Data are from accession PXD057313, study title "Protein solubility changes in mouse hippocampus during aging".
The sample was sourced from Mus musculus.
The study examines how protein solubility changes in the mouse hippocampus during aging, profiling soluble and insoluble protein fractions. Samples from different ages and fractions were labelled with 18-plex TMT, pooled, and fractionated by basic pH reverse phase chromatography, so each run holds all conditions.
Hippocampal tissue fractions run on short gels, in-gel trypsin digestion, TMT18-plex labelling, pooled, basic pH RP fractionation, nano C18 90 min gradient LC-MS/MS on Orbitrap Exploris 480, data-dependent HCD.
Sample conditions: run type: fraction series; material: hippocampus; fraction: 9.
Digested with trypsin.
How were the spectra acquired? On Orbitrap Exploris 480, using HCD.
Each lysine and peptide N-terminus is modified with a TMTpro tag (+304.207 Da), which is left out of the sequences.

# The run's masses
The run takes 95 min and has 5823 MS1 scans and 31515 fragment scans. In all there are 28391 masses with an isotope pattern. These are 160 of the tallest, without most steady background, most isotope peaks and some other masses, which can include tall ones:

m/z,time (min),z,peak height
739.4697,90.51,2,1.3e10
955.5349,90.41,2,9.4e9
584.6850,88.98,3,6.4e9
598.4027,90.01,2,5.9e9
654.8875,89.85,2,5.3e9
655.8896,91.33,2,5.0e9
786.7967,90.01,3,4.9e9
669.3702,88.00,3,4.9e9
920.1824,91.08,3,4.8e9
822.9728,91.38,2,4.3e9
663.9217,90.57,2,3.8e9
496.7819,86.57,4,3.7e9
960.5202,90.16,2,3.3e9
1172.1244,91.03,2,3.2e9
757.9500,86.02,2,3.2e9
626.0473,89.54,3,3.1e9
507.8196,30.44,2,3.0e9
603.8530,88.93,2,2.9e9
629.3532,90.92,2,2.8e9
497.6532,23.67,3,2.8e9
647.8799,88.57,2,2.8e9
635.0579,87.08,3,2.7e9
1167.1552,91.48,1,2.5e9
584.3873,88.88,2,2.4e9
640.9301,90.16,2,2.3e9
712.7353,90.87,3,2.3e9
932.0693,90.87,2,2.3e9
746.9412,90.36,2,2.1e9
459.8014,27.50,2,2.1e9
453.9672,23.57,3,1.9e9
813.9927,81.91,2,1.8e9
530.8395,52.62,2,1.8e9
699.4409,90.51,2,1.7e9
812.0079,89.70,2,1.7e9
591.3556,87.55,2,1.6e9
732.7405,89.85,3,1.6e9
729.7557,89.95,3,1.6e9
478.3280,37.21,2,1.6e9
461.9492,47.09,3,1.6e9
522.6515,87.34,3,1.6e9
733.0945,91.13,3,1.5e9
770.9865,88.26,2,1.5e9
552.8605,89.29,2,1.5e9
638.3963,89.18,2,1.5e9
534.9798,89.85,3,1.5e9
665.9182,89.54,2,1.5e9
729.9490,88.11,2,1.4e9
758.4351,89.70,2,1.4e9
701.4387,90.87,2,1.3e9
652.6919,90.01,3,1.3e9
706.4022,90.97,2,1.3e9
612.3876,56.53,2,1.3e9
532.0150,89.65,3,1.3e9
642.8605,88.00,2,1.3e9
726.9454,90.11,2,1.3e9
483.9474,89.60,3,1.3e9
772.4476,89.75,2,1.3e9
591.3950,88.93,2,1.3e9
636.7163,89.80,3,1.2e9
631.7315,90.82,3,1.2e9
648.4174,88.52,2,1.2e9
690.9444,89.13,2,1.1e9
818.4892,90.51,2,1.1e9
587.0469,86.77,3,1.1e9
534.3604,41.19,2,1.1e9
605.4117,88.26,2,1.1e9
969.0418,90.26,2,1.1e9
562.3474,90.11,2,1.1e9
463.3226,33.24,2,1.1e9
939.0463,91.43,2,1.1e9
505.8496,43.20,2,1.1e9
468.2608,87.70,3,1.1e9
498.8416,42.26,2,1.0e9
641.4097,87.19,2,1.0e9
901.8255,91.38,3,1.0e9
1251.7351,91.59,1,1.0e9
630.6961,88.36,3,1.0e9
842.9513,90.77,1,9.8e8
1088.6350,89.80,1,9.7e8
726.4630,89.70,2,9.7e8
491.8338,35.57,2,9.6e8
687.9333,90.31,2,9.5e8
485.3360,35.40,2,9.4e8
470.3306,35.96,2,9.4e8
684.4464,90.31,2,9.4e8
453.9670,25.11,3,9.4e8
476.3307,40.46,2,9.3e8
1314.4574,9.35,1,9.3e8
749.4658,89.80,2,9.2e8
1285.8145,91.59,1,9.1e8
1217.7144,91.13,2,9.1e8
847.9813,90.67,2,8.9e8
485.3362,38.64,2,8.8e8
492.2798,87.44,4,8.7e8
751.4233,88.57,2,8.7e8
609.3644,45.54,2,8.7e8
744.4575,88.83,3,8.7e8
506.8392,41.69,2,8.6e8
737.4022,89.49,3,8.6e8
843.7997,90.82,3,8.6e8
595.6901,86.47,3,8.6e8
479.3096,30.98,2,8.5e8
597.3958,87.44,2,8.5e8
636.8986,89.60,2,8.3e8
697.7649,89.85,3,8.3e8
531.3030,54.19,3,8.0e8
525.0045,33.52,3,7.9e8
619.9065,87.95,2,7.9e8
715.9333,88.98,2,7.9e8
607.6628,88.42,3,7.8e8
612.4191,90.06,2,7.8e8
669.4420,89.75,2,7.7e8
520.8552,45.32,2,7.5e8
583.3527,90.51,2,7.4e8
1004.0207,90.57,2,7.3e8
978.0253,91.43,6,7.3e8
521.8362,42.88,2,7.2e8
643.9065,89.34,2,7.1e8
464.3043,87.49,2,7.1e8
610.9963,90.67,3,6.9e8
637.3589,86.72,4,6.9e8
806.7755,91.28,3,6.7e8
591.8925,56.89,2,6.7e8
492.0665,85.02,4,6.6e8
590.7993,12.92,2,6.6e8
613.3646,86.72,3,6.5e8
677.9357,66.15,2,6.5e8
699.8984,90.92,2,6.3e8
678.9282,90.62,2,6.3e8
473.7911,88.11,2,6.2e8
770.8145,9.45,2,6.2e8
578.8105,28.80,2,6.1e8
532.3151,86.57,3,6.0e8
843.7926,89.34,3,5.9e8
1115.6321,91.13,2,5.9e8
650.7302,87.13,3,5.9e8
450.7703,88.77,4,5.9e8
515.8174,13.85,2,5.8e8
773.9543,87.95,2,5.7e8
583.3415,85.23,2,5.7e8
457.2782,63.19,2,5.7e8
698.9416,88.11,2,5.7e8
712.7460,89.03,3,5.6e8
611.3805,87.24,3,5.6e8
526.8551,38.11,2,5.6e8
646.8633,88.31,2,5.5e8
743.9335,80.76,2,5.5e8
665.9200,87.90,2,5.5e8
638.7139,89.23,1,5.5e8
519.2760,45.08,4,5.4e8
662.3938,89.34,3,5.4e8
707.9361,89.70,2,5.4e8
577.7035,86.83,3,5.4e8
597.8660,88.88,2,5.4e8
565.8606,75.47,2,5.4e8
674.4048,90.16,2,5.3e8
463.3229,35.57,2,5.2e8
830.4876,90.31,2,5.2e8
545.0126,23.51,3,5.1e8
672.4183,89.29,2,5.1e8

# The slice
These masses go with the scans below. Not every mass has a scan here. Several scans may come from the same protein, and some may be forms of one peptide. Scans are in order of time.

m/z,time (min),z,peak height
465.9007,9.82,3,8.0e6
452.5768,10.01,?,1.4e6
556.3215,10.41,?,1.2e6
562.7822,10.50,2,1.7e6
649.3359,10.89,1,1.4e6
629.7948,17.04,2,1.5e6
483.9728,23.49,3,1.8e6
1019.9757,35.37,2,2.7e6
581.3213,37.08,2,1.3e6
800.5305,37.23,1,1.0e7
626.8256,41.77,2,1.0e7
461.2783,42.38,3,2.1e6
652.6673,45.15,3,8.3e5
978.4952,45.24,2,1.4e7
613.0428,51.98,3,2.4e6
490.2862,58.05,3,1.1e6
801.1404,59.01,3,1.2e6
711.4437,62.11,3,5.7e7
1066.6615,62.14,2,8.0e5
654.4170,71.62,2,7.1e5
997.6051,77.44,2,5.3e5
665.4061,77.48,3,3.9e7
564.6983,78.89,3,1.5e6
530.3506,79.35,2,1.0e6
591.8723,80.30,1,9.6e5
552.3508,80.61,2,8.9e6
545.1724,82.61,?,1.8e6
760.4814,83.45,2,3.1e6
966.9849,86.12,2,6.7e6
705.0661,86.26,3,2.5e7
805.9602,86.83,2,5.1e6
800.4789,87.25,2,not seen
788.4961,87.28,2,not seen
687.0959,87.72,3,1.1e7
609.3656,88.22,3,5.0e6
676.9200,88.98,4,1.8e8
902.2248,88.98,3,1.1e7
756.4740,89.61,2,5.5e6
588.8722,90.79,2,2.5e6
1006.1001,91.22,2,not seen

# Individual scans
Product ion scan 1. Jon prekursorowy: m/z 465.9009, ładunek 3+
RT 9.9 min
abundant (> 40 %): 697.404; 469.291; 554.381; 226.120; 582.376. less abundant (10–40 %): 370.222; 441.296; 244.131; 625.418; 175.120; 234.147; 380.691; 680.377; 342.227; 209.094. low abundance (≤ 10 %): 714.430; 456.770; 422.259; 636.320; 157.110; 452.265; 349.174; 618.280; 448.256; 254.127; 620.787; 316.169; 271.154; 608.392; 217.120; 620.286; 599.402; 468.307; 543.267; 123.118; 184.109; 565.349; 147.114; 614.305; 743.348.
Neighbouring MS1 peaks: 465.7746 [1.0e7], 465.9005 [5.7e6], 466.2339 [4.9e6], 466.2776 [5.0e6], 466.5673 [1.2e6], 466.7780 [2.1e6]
First choice: SEDEANRDR (90%)
Protein: Heat shock-related 70 kDa protein 2 (Hspa2, P17156)
Peak assignments: y1 +R (175.120); y5(2+) (316.169); y6(2+) +E (380.691); y6(3+) (254.127); b3 +SED (636.320); y1-H2O (157.110); y4-NH3 (543.267); y5-NH3 (614.305); y6-NH3 (743.348)

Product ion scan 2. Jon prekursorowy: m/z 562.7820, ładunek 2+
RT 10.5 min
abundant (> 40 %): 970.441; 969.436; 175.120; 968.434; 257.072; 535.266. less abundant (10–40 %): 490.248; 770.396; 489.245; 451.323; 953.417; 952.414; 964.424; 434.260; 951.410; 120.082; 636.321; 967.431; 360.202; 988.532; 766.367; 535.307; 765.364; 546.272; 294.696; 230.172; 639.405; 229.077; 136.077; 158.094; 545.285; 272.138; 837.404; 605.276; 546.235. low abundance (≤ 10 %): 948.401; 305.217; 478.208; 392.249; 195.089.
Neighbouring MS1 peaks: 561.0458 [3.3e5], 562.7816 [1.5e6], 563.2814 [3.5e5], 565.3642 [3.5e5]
First choice: SEDEANR (95%)
Protein: Heat shock-related 70 kDa protein 2 (Hspa2, P17156)
Peak assignments: y1 +R (175.120); y3 +AN (360.202); y4 +E (489.245); b1 +S (392.249); b3 +ED (636.321); b4 +E (765.364); y1-NH3 (158.094); y2-NH3 (272.138); whole tag (305.217)

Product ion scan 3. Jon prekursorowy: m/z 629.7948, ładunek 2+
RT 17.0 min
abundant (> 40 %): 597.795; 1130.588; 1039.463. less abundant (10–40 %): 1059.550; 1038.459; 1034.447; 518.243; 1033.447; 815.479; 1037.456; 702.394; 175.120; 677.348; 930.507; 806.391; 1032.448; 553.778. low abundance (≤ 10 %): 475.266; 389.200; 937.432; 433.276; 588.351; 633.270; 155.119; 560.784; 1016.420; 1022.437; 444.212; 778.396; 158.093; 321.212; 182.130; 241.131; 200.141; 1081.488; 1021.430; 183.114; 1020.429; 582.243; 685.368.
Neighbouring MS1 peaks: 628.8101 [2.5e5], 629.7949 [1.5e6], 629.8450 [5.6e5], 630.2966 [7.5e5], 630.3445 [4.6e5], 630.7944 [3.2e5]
First choice: QEDEMM[Oxidation]R (85%); else QEDEM[Oxidation]MR (5%)
Protein: Actin-related protein 2/3 complex subunit 3 (Arpc3, Q9JM76)
Peak assignments (best match): y1 +R (175.120); y4 +EMM[Oxidation] (582.243); b1 +Q (433.276); b3 +ED (677.348); b4 +E (806.391); b5 +M (937.432); y1-NH3 (158.093); y3-CH4SO (389.200); y4-CH4SO (518.243); y5-CH4SO (633.270); a4 (778.396); precursor-CH4SO(2+) (597.795)

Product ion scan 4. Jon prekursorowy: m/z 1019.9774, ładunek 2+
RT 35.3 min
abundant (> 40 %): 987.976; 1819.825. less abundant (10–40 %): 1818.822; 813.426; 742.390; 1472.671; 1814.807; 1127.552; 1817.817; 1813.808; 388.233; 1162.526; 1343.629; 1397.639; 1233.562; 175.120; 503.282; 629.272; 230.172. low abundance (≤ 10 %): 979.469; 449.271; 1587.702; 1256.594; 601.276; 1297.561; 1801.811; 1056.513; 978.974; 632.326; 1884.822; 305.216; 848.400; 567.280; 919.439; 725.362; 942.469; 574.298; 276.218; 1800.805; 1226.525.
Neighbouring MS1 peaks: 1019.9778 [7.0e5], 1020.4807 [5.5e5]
First choice: M[Oxidation]DESEANEAPAGEAAAR (99%)
Protein: Oxidation resistance protein 1 (Oxr1, Q4KMM3)
Peak assignments: y1 +R (175.120); y4 +AAA (388.233); y6 +GE (574.298); y8 +PA (742.390); y9 +A (813.426); y10 +E (942.469); y11 +N (1056.513); y12 +A (1127.552); y13 +E (1256.594); y14 +S (1343.629); y15 +E (1472.671); y16 +D (1587.702); b2 +M[Oxidation]D (567.280); b8 (1226.525); b9 +A (1297.561); y8-NH3 (725.362); b2-CH4SO (503.282); b3-CH4SO (632.326); b5-CH4SO (848.400); b6-CH4SO (919.439); b8-CH4SO (1162.526); b9-CH4SO (1233.562); precursor-CH4SO(2+) (987.976); whole tag (305.216)

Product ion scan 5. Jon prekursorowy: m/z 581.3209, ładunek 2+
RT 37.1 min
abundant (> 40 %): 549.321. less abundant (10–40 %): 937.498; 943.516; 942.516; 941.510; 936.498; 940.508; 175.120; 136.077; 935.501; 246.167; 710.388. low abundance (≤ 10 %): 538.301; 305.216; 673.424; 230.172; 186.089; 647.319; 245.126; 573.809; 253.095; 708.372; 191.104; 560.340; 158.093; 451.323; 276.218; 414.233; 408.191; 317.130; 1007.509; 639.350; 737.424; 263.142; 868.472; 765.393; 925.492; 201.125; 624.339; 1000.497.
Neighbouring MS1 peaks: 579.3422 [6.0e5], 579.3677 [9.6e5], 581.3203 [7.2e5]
First choice: M[Oxidation]ATLYSR (99%)
Protein: Prostaglandin-H2 D-isomerase (Ptgds, O09114)
Peak assignments: y1 +R (175.120); y4 +LYS (538.301); y5 +T (639.350); y6 +A (710.388); b3 +M[Oxidation]AT (624.339); b4 +L (737.424); y1-NH3 (158.093); y2-NH3 (245.126); y3-NH3 (408.191); b3-CH4SO (560.340); b4-CH4SO (673.424); precursor-CH4SO(2+) (549.321); imm(Y) (136.077); whole tag (305.216)

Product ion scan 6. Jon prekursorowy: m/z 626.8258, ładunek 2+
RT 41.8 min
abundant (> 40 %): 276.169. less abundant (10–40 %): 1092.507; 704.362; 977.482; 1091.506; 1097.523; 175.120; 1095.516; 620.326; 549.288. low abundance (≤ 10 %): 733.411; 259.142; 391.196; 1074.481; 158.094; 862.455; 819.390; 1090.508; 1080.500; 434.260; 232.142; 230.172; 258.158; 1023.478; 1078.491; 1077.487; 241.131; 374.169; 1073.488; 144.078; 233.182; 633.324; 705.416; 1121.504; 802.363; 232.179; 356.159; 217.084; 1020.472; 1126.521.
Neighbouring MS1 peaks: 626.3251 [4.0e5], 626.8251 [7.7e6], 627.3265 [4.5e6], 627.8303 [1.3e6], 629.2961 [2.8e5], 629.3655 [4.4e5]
First choice: EDALEDTR (99%)
Protein: Clusterin (Clu, Q06890)
Peak assignments: y1 +R (175.120); y2 +T (276.169); y3 +D (391.196); y5 +LE (633.324); y6 +A (704.362); y7 +D (819.390); b1 +E (434.260); b2 +D (549.288); b3 +A (620.326); b4 +L (733.411); b5 +E (862.455); b6 +D (977.482); y1-NH3 (158.094); y2-H2O (258.158); y2-NH3 (259.142); y3-NH3 (374.169); y7-NH3 (802.363); a4 (705.416); int DT (217.084)

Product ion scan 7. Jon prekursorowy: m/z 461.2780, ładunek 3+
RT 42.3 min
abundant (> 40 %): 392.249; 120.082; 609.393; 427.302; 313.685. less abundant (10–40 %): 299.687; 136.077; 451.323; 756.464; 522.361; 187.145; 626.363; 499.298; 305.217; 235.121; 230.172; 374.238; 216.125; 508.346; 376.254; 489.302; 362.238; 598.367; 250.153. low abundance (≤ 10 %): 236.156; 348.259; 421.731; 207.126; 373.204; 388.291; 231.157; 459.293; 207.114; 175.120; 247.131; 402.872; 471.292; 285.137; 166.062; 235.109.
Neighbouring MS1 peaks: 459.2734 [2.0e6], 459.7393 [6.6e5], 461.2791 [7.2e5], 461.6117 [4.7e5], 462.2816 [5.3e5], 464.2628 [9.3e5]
First choice: SPHFSAK (99%)
Protein: Ubiquitin carboxyl-terminal hydrolase 24 (Usp24, B1AY13)
Peak assignments: y1 +K (451.323); y2 +A (522.361); y3 +S (609.393); y4 +F (756.464); b1 +S (392.249); b2 +P (489.302); b3 +H (626.363); b3(2+) (313.685); b2-H2O (471.292); b5-H2O(2+) (421.731); a3 (598.367); int FS-CO (207.114); int PH-CO (207.126); int FS (235.109); int PH (235.121); int HF (285.137); imm(F) (120.082); whole tag (305.217)

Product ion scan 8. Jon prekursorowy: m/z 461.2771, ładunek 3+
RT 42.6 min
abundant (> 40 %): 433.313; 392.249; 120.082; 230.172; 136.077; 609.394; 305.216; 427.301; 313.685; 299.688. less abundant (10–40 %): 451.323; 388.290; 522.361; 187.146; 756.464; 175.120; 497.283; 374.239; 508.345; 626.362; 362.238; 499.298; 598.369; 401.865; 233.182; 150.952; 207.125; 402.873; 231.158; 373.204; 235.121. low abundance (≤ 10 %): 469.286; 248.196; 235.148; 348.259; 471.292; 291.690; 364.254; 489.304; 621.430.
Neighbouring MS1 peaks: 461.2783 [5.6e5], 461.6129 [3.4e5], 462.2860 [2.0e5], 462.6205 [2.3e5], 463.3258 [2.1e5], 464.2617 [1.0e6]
Same precursor as scan 7 and at about the same time. Recurring here: that scan's b1, b2, b3, b3(2+), y1, y2, y3 and y4.
First choice: SPHFSAK (99%)
Protein: Ubiquitin carboxyl-terminal hydrolase 24 (Usp24, B1AY13)
Peak assignments: y1 +K (451.323); y2 +A (522.361); y3 +S (609.394); y4 +F (756.464); b1 +S (392.249); b2 +P (489.304); b3 +H (626.362); b3(2+) (313.685); y1-H2O (433.313); b2-H2O (471.292); a1 (364.254); a3 (598.369); imm(F) (120.082); whole tag (305.216)

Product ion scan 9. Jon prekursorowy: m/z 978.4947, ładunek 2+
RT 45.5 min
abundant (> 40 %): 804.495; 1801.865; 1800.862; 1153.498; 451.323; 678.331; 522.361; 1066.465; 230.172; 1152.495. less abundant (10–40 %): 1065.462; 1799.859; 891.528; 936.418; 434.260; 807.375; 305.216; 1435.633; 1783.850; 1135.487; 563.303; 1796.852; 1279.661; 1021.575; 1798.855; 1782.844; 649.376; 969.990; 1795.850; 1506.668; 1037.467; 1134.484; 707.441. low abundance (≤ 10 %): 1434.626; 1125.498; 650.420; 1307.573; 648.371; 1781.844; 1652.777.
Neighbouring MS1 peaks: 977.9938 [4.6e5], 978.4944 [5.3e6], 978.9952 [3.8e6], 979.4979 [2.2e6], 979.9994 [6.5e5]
First choice: EEDEEESPGQAK (99%)
Protein: Calreticulin (Calr, P14211)
Peak assignments: y1 +K (451.323); y2 +A (522.361); y3 +Q (650.420); y4 +G (707.441); y5 +P (804.495); y6 +S (891.528); b1 +E (434.260); b2 +E (563.303); b3 +D (678.331); b4 +E (807.375); b5 +E (936.418); b6 +E (1065.462); b7 +S (1152.495); b10 +PGQ (1434.626); b7-H2O (1134.484); a6 (1037.467); precursor-NH3(2+) (969.990); whole tag (305.216); b6 isotope (1066.465); b7-H2O isotope (1135.487); b7 isotope (1153.498)

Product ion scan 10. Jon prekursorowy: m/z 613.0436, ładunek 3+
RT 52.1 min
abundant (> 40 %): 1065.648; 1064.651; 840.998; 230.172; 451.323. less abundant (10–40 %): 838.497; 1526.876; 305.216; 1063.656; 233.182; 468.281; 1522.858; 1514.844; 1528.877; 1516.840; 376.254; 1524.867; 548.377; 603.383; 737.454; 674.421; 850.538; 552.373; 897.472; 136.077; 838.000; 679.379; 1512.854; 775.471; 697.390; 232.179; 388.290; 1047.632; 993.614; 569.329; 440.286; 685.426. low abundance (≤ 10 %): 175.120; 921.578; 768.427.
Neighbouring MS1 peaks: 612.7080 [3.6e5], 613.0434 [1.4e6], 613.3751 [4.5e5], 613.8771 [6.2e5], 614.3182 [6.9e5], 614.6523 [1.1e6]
First choice: YTQAEGKK (99%)
Protein: Acylphosphatase-1 (Acyp1, P56376)
Peak assignments: y1 +K (451.323); y7(2+) (685.426); b1 +Y (468.281); b2 +T (569.329); b3 +Q (697.390); b4 +A (768.427); b5 +E (897.472); b3-H2O (679.379); a1 (440.286); imm(Y) (136.077); whole tag (305.216)

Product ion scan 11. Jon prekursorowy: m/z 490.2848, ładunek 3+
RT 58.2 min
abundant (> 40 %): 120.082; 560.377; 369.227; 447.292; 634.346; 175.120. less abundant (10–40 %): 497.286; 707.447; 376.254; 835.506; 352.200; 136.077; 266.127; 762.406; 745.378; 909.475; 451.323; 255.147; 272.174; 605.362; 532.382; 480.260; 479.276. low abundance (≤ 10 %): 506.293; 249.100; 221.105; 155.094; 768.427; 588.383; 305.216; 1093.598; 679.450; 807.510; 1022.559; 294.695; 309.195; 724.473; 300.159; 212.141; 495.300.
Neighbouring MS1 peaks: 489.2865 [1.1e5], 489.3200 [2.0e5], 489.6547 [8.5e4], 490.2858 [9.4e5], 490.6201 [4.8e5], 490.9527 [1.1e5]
First choice: AALFQHQPPR (99%)
Protein: Phosphorylase b kinase gamma catalytic chain, liver/testis isoform (Phkg2, Q9DB30)
Peak assignments: y1 +R (175.120); y2 +P (272.174); y3 +P (369.227); y4 +Q (497.286); y5 +H (634.346); y6 +Q (762.406); y7 +F (909.475); y8 +L (1022.559); y9 +A (1093.598); b1 +A (376.254); b2 +A (447.292); b3 +L (560.377); b4 +F (707.447); b5 +Q (835.506); y2-NH3 (255.147); y3-NH3 (352.200); y4-H2O (479.276); y4-NH3 (480.260); y6-NH3 (745.378); a3 (532.382); a4 (679.450); a5 (807.510); int QH (266.127); imm(F) (120.082); whole tag (305.216)

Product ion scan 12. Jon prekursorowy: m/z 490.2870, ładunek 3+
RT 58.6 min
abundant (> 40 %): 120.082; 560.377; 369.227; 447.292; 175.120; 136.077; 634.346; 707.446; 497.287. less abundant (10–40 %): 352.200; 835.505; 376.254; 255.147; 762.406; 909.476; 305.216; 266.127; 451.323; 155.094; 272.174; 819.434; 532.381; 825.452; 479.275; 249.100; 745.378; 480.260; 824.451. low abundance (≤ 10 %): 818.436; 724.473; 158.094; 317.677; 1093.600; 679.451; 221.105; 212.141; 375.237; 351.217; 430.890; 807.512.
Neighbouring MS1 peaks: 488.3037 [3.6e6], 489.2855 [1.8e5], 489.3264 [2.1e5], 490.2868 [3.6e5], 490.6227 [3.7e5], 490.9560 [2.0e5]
Same precursor as scan 11 and at about the same time. Shared peaks include that scan's y1, y2, y3, y4, y5, y6, y7 and y9.
First choice: AALFQHQPPR (99%)
Protein: Phosphorylase b kinase gamma catalytic chain, liver/testis isoform (Phkg2, Q9DB30)
Peak assignments: y1 +R (175.120); y2 +P (272.174); y3 +P (369.227); y4 +Q (497.287); y5 +H (634.346); y5(2+) (317.677); y6 +Q (762.406); y7 +F (909.476); y9 +AL (1093.600); b1 +A (376.254); b2 +A (447.292); b3 +L (560.377); b4 +F (707.446); b5 +Q (835.505); y1-NH3 (158.094); y2-NH3 (255.147); y3-H2O (351.217); y3-NH3 (352.200); y4-H2O (479.275); y4-NH3 (480.260); y6-NH3 (745.378); a3 (532.381); a4 (679.451); a5 (807.512); int QH (266.127); imm(F) (120.082); whole tag (305.216)

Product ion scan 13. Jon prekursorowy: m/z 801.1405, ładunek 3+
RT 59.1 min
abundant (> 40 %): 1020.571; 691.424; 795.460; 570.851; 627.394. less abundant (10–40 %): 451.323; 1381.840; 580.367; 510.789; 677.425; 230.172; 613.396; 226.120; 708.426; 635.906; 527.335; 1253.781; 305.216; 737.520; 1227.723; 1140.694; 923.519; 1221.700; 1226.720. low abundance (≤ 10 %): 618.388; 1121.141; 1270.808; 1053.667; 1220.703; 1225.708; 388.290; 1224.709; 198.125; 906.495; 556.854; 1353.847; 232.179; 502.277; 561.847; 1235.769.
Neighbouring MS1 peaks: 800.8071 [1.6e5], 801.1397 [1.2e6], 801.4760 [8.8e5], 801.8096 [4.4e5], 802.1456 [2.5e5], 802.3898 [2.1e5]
First choice: KQTSSLQPQSQEK (99%)
Protein: WASH complex subunit 2 (Washc2, Q6PGL7)
Peak assignments: y1 +K (451.323); y2 +E (580.367); y3 +Q (708.426); y4 +S (795.460); y5 +Q (923.519); y6 +P (1020.571); y6(2+) (510.789); b1 +K (737.520); b4 +QTS (1053.667); b4(2+) (527.335); b5 +S (1140.694); b5(2+) (570.851); b6 +L (1253.781); b6(2+) (627.394); b7 +Q (1381.840); b7(2+) (691.424); y5-NH3 (906.495); y6-NH3(2+) (502.277); b5-H2O(2+) (561.847); b6-H2O (1235.769); b6-H2O(2+) (618.388); a7 (1353.847); int QP-CO (198.125); int QP (226.120); whole tag (305.216)

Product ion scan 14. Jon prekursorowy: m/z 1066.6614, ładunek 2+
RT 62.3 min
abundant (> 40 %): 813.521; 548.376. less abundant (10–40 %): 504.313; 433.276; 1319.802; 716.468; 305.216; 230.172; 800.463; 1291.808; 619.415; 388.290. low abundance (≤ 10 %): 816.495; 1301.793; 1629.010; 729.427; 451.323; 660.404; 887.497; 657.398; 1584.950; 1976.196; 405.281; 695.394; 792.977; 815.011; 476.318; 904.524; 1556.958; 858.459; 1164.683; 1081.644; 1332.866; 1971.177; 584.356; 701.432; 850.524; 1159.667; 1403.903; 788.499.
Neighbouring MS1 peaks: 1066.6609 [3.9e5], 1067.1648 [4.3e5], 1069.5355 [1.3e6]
First choice: QAPQASKPPAPK (99%)
Protein: Oxidation resistance protein 1 (Oxr1, Q4KMM3)
Peak assignments: y1 +K (451.323); y2 +P (548.376); y3 +A (619.415); y4 +P (716.468); y5 +P (813.521); y7 +SK (1332.866); y8 +A (1403.903); y10 +PQ (1629.010); y10(2+) (815.011); y11(2+) +A (850.524); b1 +Q (433.276); b2 +A (504.313); b4 +PQ (729.427); b5 +A (800.463); b6 +S (887.497); b7 +K (1319.802); b7(2+) (660.404); b10 +PPA (1584.950); b10(2+) (792.977); b7-H2O (1301.793); a1 (405.281); a2 (476.318); a4 (701.432); a7 (1291.808); a10 (1556.958); int PQASK (816.495); whole tag (305.216)

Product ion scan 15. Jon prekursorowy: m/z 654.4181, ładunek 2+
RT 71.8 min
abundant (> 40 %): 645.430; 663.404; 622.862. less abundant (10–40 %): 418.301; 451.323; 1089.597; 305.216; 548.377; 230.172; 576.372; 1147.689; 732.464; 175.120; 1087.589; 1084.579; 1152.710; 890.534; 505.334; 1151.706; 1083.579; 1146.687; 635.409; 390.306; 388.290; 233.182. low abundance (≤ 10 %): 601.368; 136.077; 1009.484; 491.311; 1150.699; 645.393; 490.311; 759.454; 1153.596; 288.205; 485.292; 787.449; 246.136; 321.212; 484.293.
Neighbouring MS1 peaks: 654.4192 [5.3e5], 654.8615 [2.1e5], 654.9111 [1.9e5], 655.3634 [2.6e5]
First choice: LSASPPK (99%)
Protein: Ubiquitin carboxyl-terminal hydrolase 33 (Usp33, Q8R5K2)
Peak assignments: y1 +K (451.323); y2 +P (548.377); y3 +P (645.430); y4 +S (732.464); y6 +SA (890.534); b1 +L (418.301); b2 +S (505.334); b3 +A (576.372); b4 +S (663.404); b4-H2O (645.393); a1 (390.306); a4 (635.409); whole tag (305.216)

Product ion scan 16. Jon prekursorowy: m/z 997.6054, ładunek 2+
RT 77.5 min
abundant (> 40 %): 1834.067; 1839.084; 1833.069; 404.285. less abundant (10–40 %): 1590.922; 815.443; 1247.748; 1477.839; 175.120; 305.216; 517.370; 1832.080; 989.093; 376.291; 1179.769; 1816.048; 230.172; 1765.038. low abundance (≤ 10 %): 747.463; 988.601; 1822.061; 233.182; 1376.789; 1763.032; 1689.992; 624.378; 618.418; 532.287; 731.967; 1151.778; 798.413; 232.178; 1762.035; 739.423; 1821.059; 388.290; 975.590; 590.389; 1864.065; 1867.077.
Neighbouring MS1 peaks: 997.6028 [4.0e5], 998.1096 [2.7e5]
First choice: VITEKPSVQTQR (99%)
Protein: A-kinase anchor protein 5 (Akap5, D3YVF0)
Peak assignments: y1 +R (175.120); y4 +QTQ (532.287); y7 +PSV (815.443); y8 +K (1247.748); y8(2+) (624.378); y9 +E (1376.789); y10 +T (1477.839); y10(2+) (739.423); y11 +I (1590.922); b1 +V (404.285); b2 +I (517.370); b3 +T (618.418); b4 +E (747.463); b5 +K (1179.769); b8(2+) +PSV (731.967); y7-NH3 (798.413); a1 (376.291); a5 (1151.778); precursor-H2O(2+) (988.601); precursor-NH3(2+) (989.093); whole tag (305.216)

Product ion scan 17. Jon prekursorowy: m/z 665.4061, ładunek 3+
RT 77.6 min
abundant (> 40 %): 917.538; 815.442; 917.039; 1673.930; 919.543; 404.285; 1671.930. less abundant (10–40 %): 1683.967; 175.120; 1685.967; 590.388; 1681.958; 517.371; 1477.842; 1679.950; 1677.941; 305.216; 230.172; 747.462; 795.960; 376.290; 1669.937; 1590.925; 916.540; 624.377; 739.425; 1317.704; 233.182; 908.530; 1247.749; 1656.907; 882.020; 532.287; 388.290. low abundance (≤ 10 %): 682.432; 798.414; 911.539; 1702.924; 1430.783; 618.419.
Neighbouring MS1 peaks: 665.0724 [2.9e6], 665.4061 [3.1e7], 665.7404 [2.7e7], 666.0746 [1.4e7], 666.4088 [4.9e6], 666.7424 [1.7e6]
The same neutral mass as scan 16, in a different charge state and at about the same time. Shared peaks include that scan's y1, y4, y7, y8, y8(2+), y10, y10(2+) and y11.
First choice: VITEKPSVQTQR (99%)
Protein: A-kinase anchor protein 5 (Akap5, D3YVF0)
Peak assignments: y1 +R (175.120); y4 +QTQ (532.287); y7 +PSV (815.442); y8 +K (1247.749); y8(2+) (624.377); y10 +TE (1477.842); y10(2+) (739.425); y11 +I (1590.925); y11(2+) (795.960); b1 +V (404.285); b2 +I (517.371); b3 +T (618.419); b4 +E (747.462); b5(2+) +K (590.388); b7(2+) +PS (682.432); y7-NH3 (798.414); a1 (376.290); whole tag (305.216)

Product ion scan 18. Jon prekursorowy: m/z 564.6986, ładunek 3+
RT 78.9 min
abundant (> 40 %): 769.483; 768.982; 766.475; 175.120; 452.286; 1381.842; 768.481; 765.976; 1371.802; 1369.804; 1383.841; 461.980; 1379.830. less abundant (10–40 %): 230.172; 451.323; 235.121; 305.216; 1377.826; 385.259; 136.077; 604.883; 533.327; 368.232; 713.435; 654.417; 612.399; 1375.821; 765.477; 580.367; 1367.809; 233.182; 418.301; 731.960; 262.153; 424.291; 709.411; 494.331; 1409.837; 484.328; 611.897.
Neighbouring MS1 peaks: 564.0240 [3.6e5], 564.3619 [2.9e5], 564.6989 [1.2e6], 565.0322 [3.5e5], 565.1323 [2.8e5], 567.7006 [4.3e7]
First choice: IKEQTVPIR (99%)
Protein: Serine/threonine-protein kinase SMG1 (Smg1, Q8BKX6)
Peak assignments: y1 +R (175.120); y3 +PI (385.259); y4 +V (484.328); y6 +QT (713.435); b1 +I (418.301); b5(2+) (604.883); b6(2+) +V (654.417); y3-NH3 (368.232); whole tag (305.216)

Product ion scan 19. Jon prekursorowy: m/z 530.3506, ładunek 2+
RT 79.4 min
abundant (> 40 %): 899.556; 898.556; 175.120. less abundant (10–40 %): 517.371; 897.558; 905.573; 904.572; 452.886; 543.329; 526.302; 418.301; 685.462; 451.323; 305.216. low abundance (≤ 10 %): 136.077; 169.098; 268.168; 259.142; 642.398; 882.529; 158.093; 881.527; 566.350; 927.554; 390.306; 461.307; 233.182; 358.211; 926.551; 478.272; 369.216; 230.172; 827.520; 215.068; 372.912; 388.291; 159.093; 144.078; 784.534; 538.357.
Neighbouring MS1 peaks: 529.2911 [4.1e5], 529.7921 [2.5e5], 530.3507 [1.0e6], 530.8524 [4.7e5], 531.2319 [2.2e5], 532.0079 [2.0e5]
First choice: LVPAVTR (99%)
Protein: Erbin (Erbin, Q80TH2)
Peak assignments: y1 +R (175.120); y5 (543.329); y6 +V (642.398); b1 +L (418.301); b2 +V (517.371); b4 +PA (685.462); b5 +V (784.534); y1-NH3 (158.093); y2-NH3 (259.142); y3-NH3 (358.211); y5-NH3 (526.302); a1 (390.306); int VPA (268.168); int PAVT (369.216); whole tag (305.216)

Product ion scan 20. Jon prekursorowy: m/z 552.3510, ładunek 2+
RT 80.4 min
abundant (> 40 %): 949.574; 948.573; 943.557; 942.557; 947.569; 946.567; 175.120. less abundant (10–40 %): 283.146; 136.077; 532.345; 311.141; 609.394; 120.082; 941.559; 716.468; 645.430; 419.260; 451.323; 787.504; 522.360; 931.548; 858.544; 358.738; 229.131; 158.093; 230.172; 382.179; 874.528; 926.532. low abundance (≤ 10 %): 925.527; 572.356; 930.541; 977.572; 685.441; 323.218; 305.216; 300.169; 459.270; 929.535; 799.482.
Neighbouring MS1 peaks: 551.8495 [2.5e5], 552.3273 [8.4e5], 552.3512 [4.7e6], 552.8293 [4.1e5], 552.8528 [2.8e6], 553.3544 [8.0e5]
First choice: NLLAAAAR (99%)
Protein: Talin-2 (Tln2, Q71LX4)
Peak assignments: y1 +R (175.120); y5 (459.270); y6 +L (572.356); y7 +L (685.441); b1 +N (419.260); b2 +L (532.345); b3 +L (645.430); b4 +A (716.468); b5 +A (787.504); b6 +A (858.544); y1-NH3 (158.093); y2-NH3 (229.131); y3-NH3 (300.169); whole tag (305.216)

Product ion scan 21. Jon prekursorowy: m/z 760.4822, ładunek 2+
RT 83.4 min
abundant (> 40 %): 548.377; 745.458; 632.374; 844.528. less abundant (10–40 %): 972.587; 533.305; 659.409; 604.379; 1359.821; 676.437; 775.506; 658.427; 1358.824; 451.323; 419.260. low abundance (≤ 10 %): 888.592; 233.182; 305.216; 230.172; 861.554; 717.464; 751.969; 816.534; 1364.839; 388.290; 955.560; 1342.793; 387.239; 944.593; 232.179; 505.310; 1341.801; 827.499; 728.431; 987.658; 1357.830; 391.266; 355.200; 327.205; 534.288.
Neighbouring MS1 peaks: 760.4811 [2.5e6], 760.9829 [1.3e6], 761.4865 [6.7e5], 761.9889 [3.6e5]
First choice: NNVLVQPK (99%)
Protein: Small G protein signaling modulator 2 (Sgsm2, Q80U12)
Peak assignments: y1 +K (451.323); y2 +P (548.377); y3 +Q (676.437); y4 +V (775.506); y5 +L (888.592); y6 +V (987.658); b1 +N (419.260); b2 +N (533.305); b3 +V (632.374); b4 +L (745.458); b5 +V (844.528); b6 +Q (972.587); y3-H2O (658.427); y3-NH3 (659.409); b4-NH3 (728.431); b5-NH3 (827.499); b6-NH3 (955.560); a1 (391.266); a2 (505.310); a3 (604.379); a4 (717.464); a5 (816.534); a6 (944.593); precursor-NH3(2+) (751.969); int NVL (327.205); whole tag (305.216)

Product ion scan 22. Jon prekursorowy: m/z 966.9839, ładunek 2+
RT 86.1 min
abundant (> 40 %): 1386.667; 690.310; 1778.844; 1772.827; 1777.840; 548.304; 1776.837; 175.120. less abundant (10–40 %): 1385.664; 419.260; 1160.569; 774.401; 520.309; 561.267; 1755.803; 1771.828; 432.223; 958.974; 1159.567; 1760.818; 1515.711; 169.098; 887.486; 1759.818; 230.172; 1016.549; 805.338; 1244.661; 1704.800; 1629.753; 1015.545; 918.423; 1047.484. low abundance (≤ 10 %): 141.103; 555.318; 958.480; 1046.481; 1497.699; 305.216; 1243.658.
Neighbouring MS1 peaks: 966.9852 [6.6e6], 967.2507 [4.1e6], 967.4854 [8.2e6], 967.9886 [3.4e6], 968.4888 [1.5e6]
First choice: NEPELQLDEEQER (99%)
Protein: Calcium-dependent secretion activator 2 (Cadps2, Q8BYR5)
Peak assignments: y1 +R (175.120); y3 +QE (432.223); y4 +E (561.267); y5 +E (690.310); y6 +D (805.338); y7 +L (918.423); y8 +Q (1046.481); y9 +L (1159.567); y11 +PE (1385.664); b1 +N (419.260); b2 +E (548.304); b4 +PE (774.401); b5 +L (887.486); b6 +Q (1015.545); b8 +LD (1243.658); a2 (520.309); whole tag (305.216); b6 isotope (1016.549); y8 isotope (1047.484)

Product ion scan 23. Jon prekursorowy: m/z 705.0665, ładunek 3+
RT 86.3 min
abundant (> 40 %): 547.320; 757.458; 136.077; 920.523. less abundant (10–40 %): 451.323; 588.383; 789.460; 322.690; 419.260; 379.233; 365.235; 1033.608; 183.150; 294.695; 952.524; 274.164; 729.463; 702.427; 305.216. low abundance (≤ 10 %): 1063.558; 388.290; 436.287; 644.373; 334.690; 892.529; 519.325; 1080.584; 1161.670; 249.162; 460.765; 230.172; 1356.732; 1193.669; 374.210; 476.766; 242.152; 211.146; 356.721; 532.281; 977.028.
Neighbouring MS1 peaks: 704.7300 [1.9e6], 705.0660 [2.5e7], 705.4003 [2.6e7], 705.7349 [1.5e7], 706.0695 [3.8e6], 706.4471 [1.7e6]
First choice: NQPIYIQYSNHK (99%)
Protein: Polypyrimidine tract-binding protein 2 (Ptbp2, Q91Z31)
Peak assignments: y1 +K (451.323); y2 +H (588.383); y2(2+) (294.695); y3 +N (702.427); y4 +S (789.460); y5 +Y (952.524); y5(2+) (476.766); y6 +Q (1080.584); y7 +I (1193.669); y8 +Y (1356.732); b1 +N (419.260); b2 +Q (547.320); b3 +P (644.373); b4 +I (757.458); b5 +Y (920.523); b6 +I (1033.608); b7 +Q (1161.670); y6-NH3 (1063.558); y6-NH3(2+) (532.281); a2 (519.325); a4 (729.463); a5 (892.529); int PI-CO (183.150); int PI (211.146); int IQ (242.152); int PIY (374.210); imm(Y) (136.077); whole tag (305.216)

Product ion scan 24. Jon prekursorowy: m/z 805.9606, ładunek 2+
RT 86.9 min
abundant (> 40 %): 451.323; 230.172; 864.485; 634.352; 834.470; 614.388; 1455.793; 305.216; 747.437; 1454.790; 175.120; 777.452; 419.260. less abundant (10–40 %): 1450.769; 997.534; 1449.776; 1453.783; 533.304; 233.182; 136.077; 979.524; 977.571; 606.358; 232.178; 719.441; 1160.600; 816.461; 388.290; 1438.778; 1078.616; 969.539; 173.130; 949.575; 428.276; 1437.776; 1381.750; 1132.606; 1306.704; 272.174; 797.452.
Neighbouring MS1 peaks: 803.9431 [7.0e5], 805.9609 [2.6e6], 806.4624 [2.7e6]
First choice: NNTLSYYK (99%)
Protein: Ceramide transfer protein (Cert1, Q9EQG9)
Peak assignments: y1 +K (451.323); y2 +Y (614.388); y3 +Y (777.452); y4 +S (864.485); y5 +L (977.571); y6 +T (1078.616); b1 +N (419.260); b2 +N (533.304); b3 +T (634.352); b4 +L (747.437); b5 +S (834.470); b6 +Y (997.534); b7 +Y (1160.600); b5-H2O (816.461); b6-H2O (979.524); a3 (606.358); a4 (719.441); a6 (969.539); a7 (1132.606); precursor-NH3(2+) (797.452); imm(Y) (136.077); whole tag (305.216)

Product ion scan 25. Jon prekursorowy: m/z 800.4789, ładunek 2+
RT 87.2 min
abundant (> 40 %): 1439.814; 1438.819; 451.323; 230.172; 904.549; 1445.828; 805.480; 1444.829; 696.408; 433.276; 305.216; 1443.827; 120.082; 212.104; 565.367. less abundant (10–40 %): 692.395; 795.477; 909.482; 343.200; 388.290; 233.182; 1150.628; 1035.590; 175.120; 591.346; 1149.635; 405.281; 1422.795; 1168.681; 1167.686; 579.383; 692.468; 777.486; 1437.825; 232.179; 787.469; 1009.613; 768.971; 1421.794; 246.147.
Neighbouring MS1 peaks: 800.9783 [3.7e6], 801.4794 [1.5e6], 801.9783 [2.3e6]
First choice: QGTTLVMNK (99%)
Protein: Glutathione synthetase (Gss, P51855)
Peak assignments: y1 +K (451.323); y2 +N (565.367); y3 +M (696.408); y4 +V (795.477); y6 +TL (1009.613); y8 +GT (1167.686); b1 +Q (433.276); b3 +GT (591.346); b4 +T (692.395); b5 +L (805.480); b6 +V (904.549); b7 +M (1035.590); b8 +N (1149.635); b5-H2O (787.469); a1 (405.281); a5 (777.486); whole tag (305.216); y8 isotope (1168.681)

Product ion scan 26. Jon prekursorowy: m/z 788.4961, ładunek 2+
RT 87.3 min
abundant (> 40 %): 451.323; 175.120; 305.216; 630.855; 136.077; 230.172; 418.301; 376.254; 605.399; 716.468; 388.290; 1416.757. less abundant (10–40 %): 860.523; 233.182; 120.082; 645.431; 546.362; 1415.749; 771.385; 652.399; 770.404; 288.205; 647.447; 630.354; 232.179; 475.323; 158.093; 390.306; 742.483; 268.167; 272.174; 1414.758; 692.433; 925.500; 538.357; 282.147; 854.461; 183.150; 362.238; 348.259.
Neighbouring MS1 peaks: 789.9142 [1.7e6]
First choice: GLAVAPASPGK (99%)
Protein: NHS-like protein 3 (Nhsl3, A2A7S8)
Peak assignments: y1 +K (451.323); y3 +PG (605.399); y4 +S (692.433); y6 +PA (860.523); b1 +G (362.238); b2 +L (475.323); b3 +A (546.362); b4 +V (645.431); b5 +A (716.468); int VAP (268.167); whole tag (305.216)

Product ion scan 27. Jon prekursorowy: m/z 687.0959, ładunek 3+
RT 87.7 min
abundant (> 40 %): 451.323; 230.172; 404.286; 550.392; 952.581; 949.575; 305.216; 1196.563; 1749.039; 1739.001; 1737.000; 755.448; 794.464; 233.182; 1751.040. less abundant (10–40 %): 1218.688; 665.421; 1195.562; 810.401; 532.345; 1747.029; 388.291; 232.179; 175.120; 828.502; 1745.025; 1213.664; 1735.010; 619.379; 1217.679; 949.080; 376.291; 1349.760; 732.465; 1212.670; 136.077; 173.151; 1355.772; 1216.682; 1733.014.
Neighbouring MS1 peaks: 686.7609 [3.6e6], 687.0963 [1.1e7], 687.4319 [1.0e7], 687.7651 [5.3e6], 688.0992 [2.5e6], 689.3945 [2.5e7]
First choice: VQSLTKEDVK (99%)
Protein: Excitatory amino acid transporter 1 (Slc1a3, P56564)
Peak assignments: y1 +K (451.323); y2 +V (550.392); y3 +D (665.421); y4 +E (794.464); y9(2+) (828.502); b1 +V (404.286); b2 +Q (532.345); b3 +S (619.379); b4 +L (732.465); b8(2+) (755.448); a1 (376.291); whole tag (305.216)

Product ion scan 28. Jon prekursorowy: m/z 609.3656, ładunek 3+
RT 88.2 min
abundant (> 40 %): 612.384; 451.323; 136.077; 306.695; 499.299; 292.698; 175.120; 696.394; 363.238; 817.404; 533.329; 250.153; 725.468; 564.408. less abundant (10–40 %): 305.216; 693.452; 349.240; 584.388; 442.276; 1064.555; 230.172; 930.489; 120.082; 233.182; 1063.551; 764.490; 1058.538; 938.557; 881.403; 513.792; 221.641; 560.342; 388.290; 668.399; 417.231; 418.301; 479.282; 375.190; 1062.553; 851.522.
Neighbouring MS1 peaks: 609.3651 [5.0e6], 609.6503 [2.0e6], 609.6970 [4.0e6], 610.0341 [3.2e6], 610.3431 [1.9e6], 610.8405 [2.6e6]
First choice: HGLIYSSAELK (99%)
Protein: Contactin-3 (Cntn3, Q07409)
Peak assignments: y1 +K (451.323); y2 +L (564.408); y3 +E (693.452); y4 +A (764.490); y5 +S (851.522); y6 +S (938.557); b1 +H (442.276); b1(2+) (221.641); b2 +G (499.299); b2(2+) (250.153); b3 +L (612.384); b3(2+) (306.695); b4 +I (725.468); b4(2+) (363.238); b6-H2O(2+) (479.282); a3 (584.388); imm(Y) (136.077); whole tag (305.216)

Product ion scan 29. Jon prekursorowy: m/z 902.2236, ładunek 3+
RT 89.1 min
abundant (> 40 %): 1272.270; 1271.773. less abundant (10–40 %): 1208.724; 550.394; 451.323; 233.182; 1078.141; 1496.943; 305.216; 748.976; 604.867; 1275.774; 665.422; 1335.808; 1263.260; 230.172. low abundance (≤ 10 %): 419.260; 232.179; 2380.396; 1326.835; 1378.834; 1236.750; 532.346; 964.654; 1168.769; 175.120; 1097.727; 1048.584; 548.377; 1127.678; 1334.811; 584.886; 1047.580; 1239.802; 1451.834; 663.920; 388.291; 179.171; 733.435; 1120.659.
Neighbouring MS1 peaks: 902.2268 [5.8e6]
First choice: NLKEDGISAAKDVK (99%)
Protein: Guanine nucleotide-binding protein G(o) subunit alpha (Gnao1, P18872)
Peak assignments: y1 +K (451.323); y2 +V (550.394); y3 +D (665.422); y4 +K (1097.727); y5 +A (1168.769); y5(2+) (584.886); y6 +A (1239.802); y7 +S (1326.835); y7(2+) (663.920); y9 +GI (1496.943); y9(2+) (748.976); b1 +N (419.260); b2 +L (532.346); b3 +K (964.654); b5 +ED (1208.724); b5(2+) (604.867); b7 +GI (1378.834); b8(2+) +S (733.435); b12(2+) (1078.141); b13(2+) +V (1127.678); whole tag (305.216)

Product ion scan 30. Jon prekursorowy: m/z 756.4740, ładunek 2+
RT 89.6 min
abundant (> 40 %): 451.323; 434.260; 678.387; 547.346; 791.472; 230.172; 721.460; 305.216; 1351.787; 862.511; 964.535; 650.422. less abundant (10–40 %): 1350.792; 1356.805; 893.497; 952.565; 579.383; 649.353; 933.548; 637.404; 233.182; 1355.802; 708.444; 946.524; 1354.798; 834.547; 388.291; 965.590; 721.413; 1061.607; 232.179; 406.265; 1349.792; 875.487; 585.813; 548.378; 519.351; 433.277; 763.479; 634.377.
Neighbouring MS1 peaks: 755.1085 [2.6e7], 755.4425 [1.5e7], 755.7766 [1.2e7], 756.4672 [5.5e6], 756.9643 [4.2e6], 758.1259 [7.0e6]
First choice: ELILSSNK (90%)
Protein: Leucine-rich repeat transmembrane neuronal protein 2 (Lrrtm2, Q8BGA3) (or a close relative)
Peak assignments: y1 +K (451.323); b1 +E (434.260); b2 +L (547.346); a1 (406.265); a2 (519.351); whole tag (305.216)

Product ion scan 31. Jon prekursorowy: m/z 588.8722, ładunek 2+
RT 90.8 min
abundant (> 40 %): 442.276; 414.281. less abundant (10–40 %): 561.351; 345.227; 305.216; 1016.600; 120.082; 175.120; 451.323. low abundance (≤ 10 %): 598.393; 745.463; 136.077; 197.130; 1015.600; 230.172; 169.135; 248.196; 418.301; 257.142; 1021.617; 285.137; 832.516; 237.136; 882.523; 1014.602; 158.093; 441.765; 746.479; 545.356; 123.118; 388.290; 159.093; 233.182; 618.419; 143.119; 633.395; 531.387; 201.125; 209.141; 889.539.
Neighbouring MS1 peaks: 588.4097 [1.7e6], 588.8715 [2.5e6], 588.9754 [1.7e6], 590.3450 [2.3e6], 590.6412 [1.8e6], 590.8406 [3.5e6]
First choice: LLSVDGIR (90%)
Protein: Glutamate receptor-interacting protein 1 (Grip1, Q925T6)
Peak assignments: y1 +R (175.120); y3 +GI (345.227); b1 +L (418.301); b2 +L (531.387); b3 +S (618.419); b5 +VD (832.516); b6 +G (889.539); y1-NH3 (158.093); whole tag (305.216)

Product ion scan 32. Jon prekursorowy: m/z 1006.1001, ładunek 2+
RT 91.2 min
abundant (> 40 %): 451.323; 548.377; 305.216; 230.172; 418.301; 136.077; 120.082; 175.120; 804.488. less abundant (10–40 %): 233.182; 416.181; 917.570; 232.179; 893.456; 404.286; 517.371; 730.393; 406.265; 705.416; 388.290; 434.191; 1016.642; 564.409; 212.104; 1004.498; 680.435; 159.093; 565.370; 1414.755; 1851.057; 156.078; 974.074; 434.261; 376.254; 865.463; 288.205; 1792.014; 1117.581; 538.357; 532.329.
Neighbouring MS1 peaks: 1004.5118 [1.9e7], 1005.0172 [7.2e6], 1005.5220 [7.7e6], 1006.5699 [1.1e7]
First choice: TIEGVIVTSQMPK (99%)
Protein: AP-3 complex subunit mu-2 (Ap3m2, Q8R2R9)
Peak assignments: y1 +K (451.323); y2 +P (548.377); b1 +T (406.265); b4 +IEG (705.416); b5 +V (804.488); b6 +I (917.570); b7 +V (1016.642); whole tag (305.216)

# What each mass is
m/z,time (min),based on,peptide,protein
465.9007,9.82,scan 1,SEDEANRDR,Hspa2
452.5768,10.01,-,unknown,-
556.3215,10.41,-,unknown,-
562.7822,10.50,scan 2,SEDEANR,Hspa2
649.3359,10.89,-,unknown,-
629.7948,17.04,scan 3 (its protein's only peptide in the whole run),QEDEMM[Oxidation]R (site uncertain),Arpc3 (rests on one peptide)
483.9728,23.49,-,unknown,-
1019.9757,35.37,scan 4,M[Oxidation]DESEANEAPAGEAAAR,Oxr1
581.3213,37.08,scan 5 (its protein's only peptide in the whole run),M[Oxidation]ATLYSR,Ptgds (rests on one peptide)
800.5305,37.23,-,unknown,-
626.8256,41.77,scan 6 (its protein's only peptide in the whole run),EDALEDTR,Clu (rests on one peptide)
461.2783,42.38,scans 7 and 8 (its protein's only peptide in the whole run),SPHFSAK,Usp24 (rests on one peptide)
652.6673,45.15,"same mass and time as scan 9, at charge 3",EEDEEESPGQAK,Calr
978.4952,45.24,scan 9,EEDEEESPGQAK,Calr
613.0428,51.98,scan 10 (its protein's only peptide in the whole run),YTQAEGKK,Acyp1 (rests on one peptide)
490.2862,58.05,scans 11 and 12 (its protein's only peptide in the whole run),AALFQHQPPR,Phkg2 (rests on one peptide)
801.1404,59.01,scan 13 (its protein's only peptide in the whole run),KQTSSLQPQSQEK,Washc2 (rests on one peptide)
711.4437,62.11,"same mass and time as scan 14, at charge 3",QAPQASKPPAPK,Oxr1
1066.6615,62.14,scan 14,QAPQASKPPAPK,Oxr1
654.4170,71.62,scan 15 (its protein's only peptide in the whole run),LSASPPK,Usp33 (rests on one peptide)
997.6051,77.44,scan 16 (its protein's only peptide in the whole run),VITEKPSVQTQR,Akap5 (rests on one peptide)
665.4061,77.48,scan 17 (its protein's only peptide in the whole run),VITEKPSVQTQR,Akap5 (rests on one peptide)
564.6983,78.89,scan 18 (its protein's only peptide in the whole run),IKEQTVPIR,Smg1 (rests on one peptide)
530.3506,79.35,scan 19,LVPAVTR,Erbin
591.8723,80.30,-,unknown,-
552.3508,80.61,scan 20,NLLAAAAR,Tln2
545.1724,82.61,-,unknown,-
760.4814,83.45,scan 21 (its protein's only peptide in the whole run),NNVLVQPK,Sgsm2 (rests on one peptide)
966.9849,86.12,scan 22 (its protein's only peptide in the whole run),NEPELQLDEEQER,Cadps2 (rests on one peptide)
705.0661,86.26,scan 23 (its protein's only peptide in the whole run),NQPIYIQYSNHK,Ptbp2 (rests on one peptide)
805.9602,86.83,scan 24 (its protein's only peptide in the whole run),NNTLSYYK,Cert1 (rests on one peptide)
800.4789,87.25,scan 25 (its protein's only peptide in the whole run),QGTTLVMNK,Gss (rests on one peptide)
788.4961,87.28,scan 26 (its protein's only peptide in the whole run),GLAVAPASPGK,Nhsl3 (rests on one peptide)
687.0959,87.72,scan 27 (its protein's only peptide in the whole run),VQSLTKEDVK,Slc1a3 (rests on one peptide)
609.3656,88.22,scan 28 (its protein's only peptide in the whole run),HGLIYSSAELK,Cntn3 (rests on one peptide)
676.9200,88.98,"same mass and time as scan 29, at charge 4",NLKEDGISAAKDVK,Gnao1
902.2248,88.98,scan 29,NLKEDGISAAKDVK,Gnao1
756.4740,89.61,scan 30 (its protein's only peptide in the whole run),ELILSSNK,Lrrtm2 (or a close relative) (rests on one peptide)
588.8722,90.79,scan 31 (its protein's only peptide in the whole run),LLSVDGIR,Grip1 (rests on one peptide)
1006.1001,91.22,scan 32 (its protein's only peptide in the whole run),TIEGVIVTSQMPK,Ap3m2 (rests on one peptide)

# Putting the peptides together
- Scans 1 and 2: 2 peptides of Heat shock-related 70 kDa protein 2 (Hspa2, P17156). These scans cover residues 530-538 of its 633 residues.
- Scans 4 and 14: 2 peptides of Oxidation resistance protein 1 (Oxr1, Q4KMM3). These scans cover residues 32-43 and 626-642 of its 866 residues.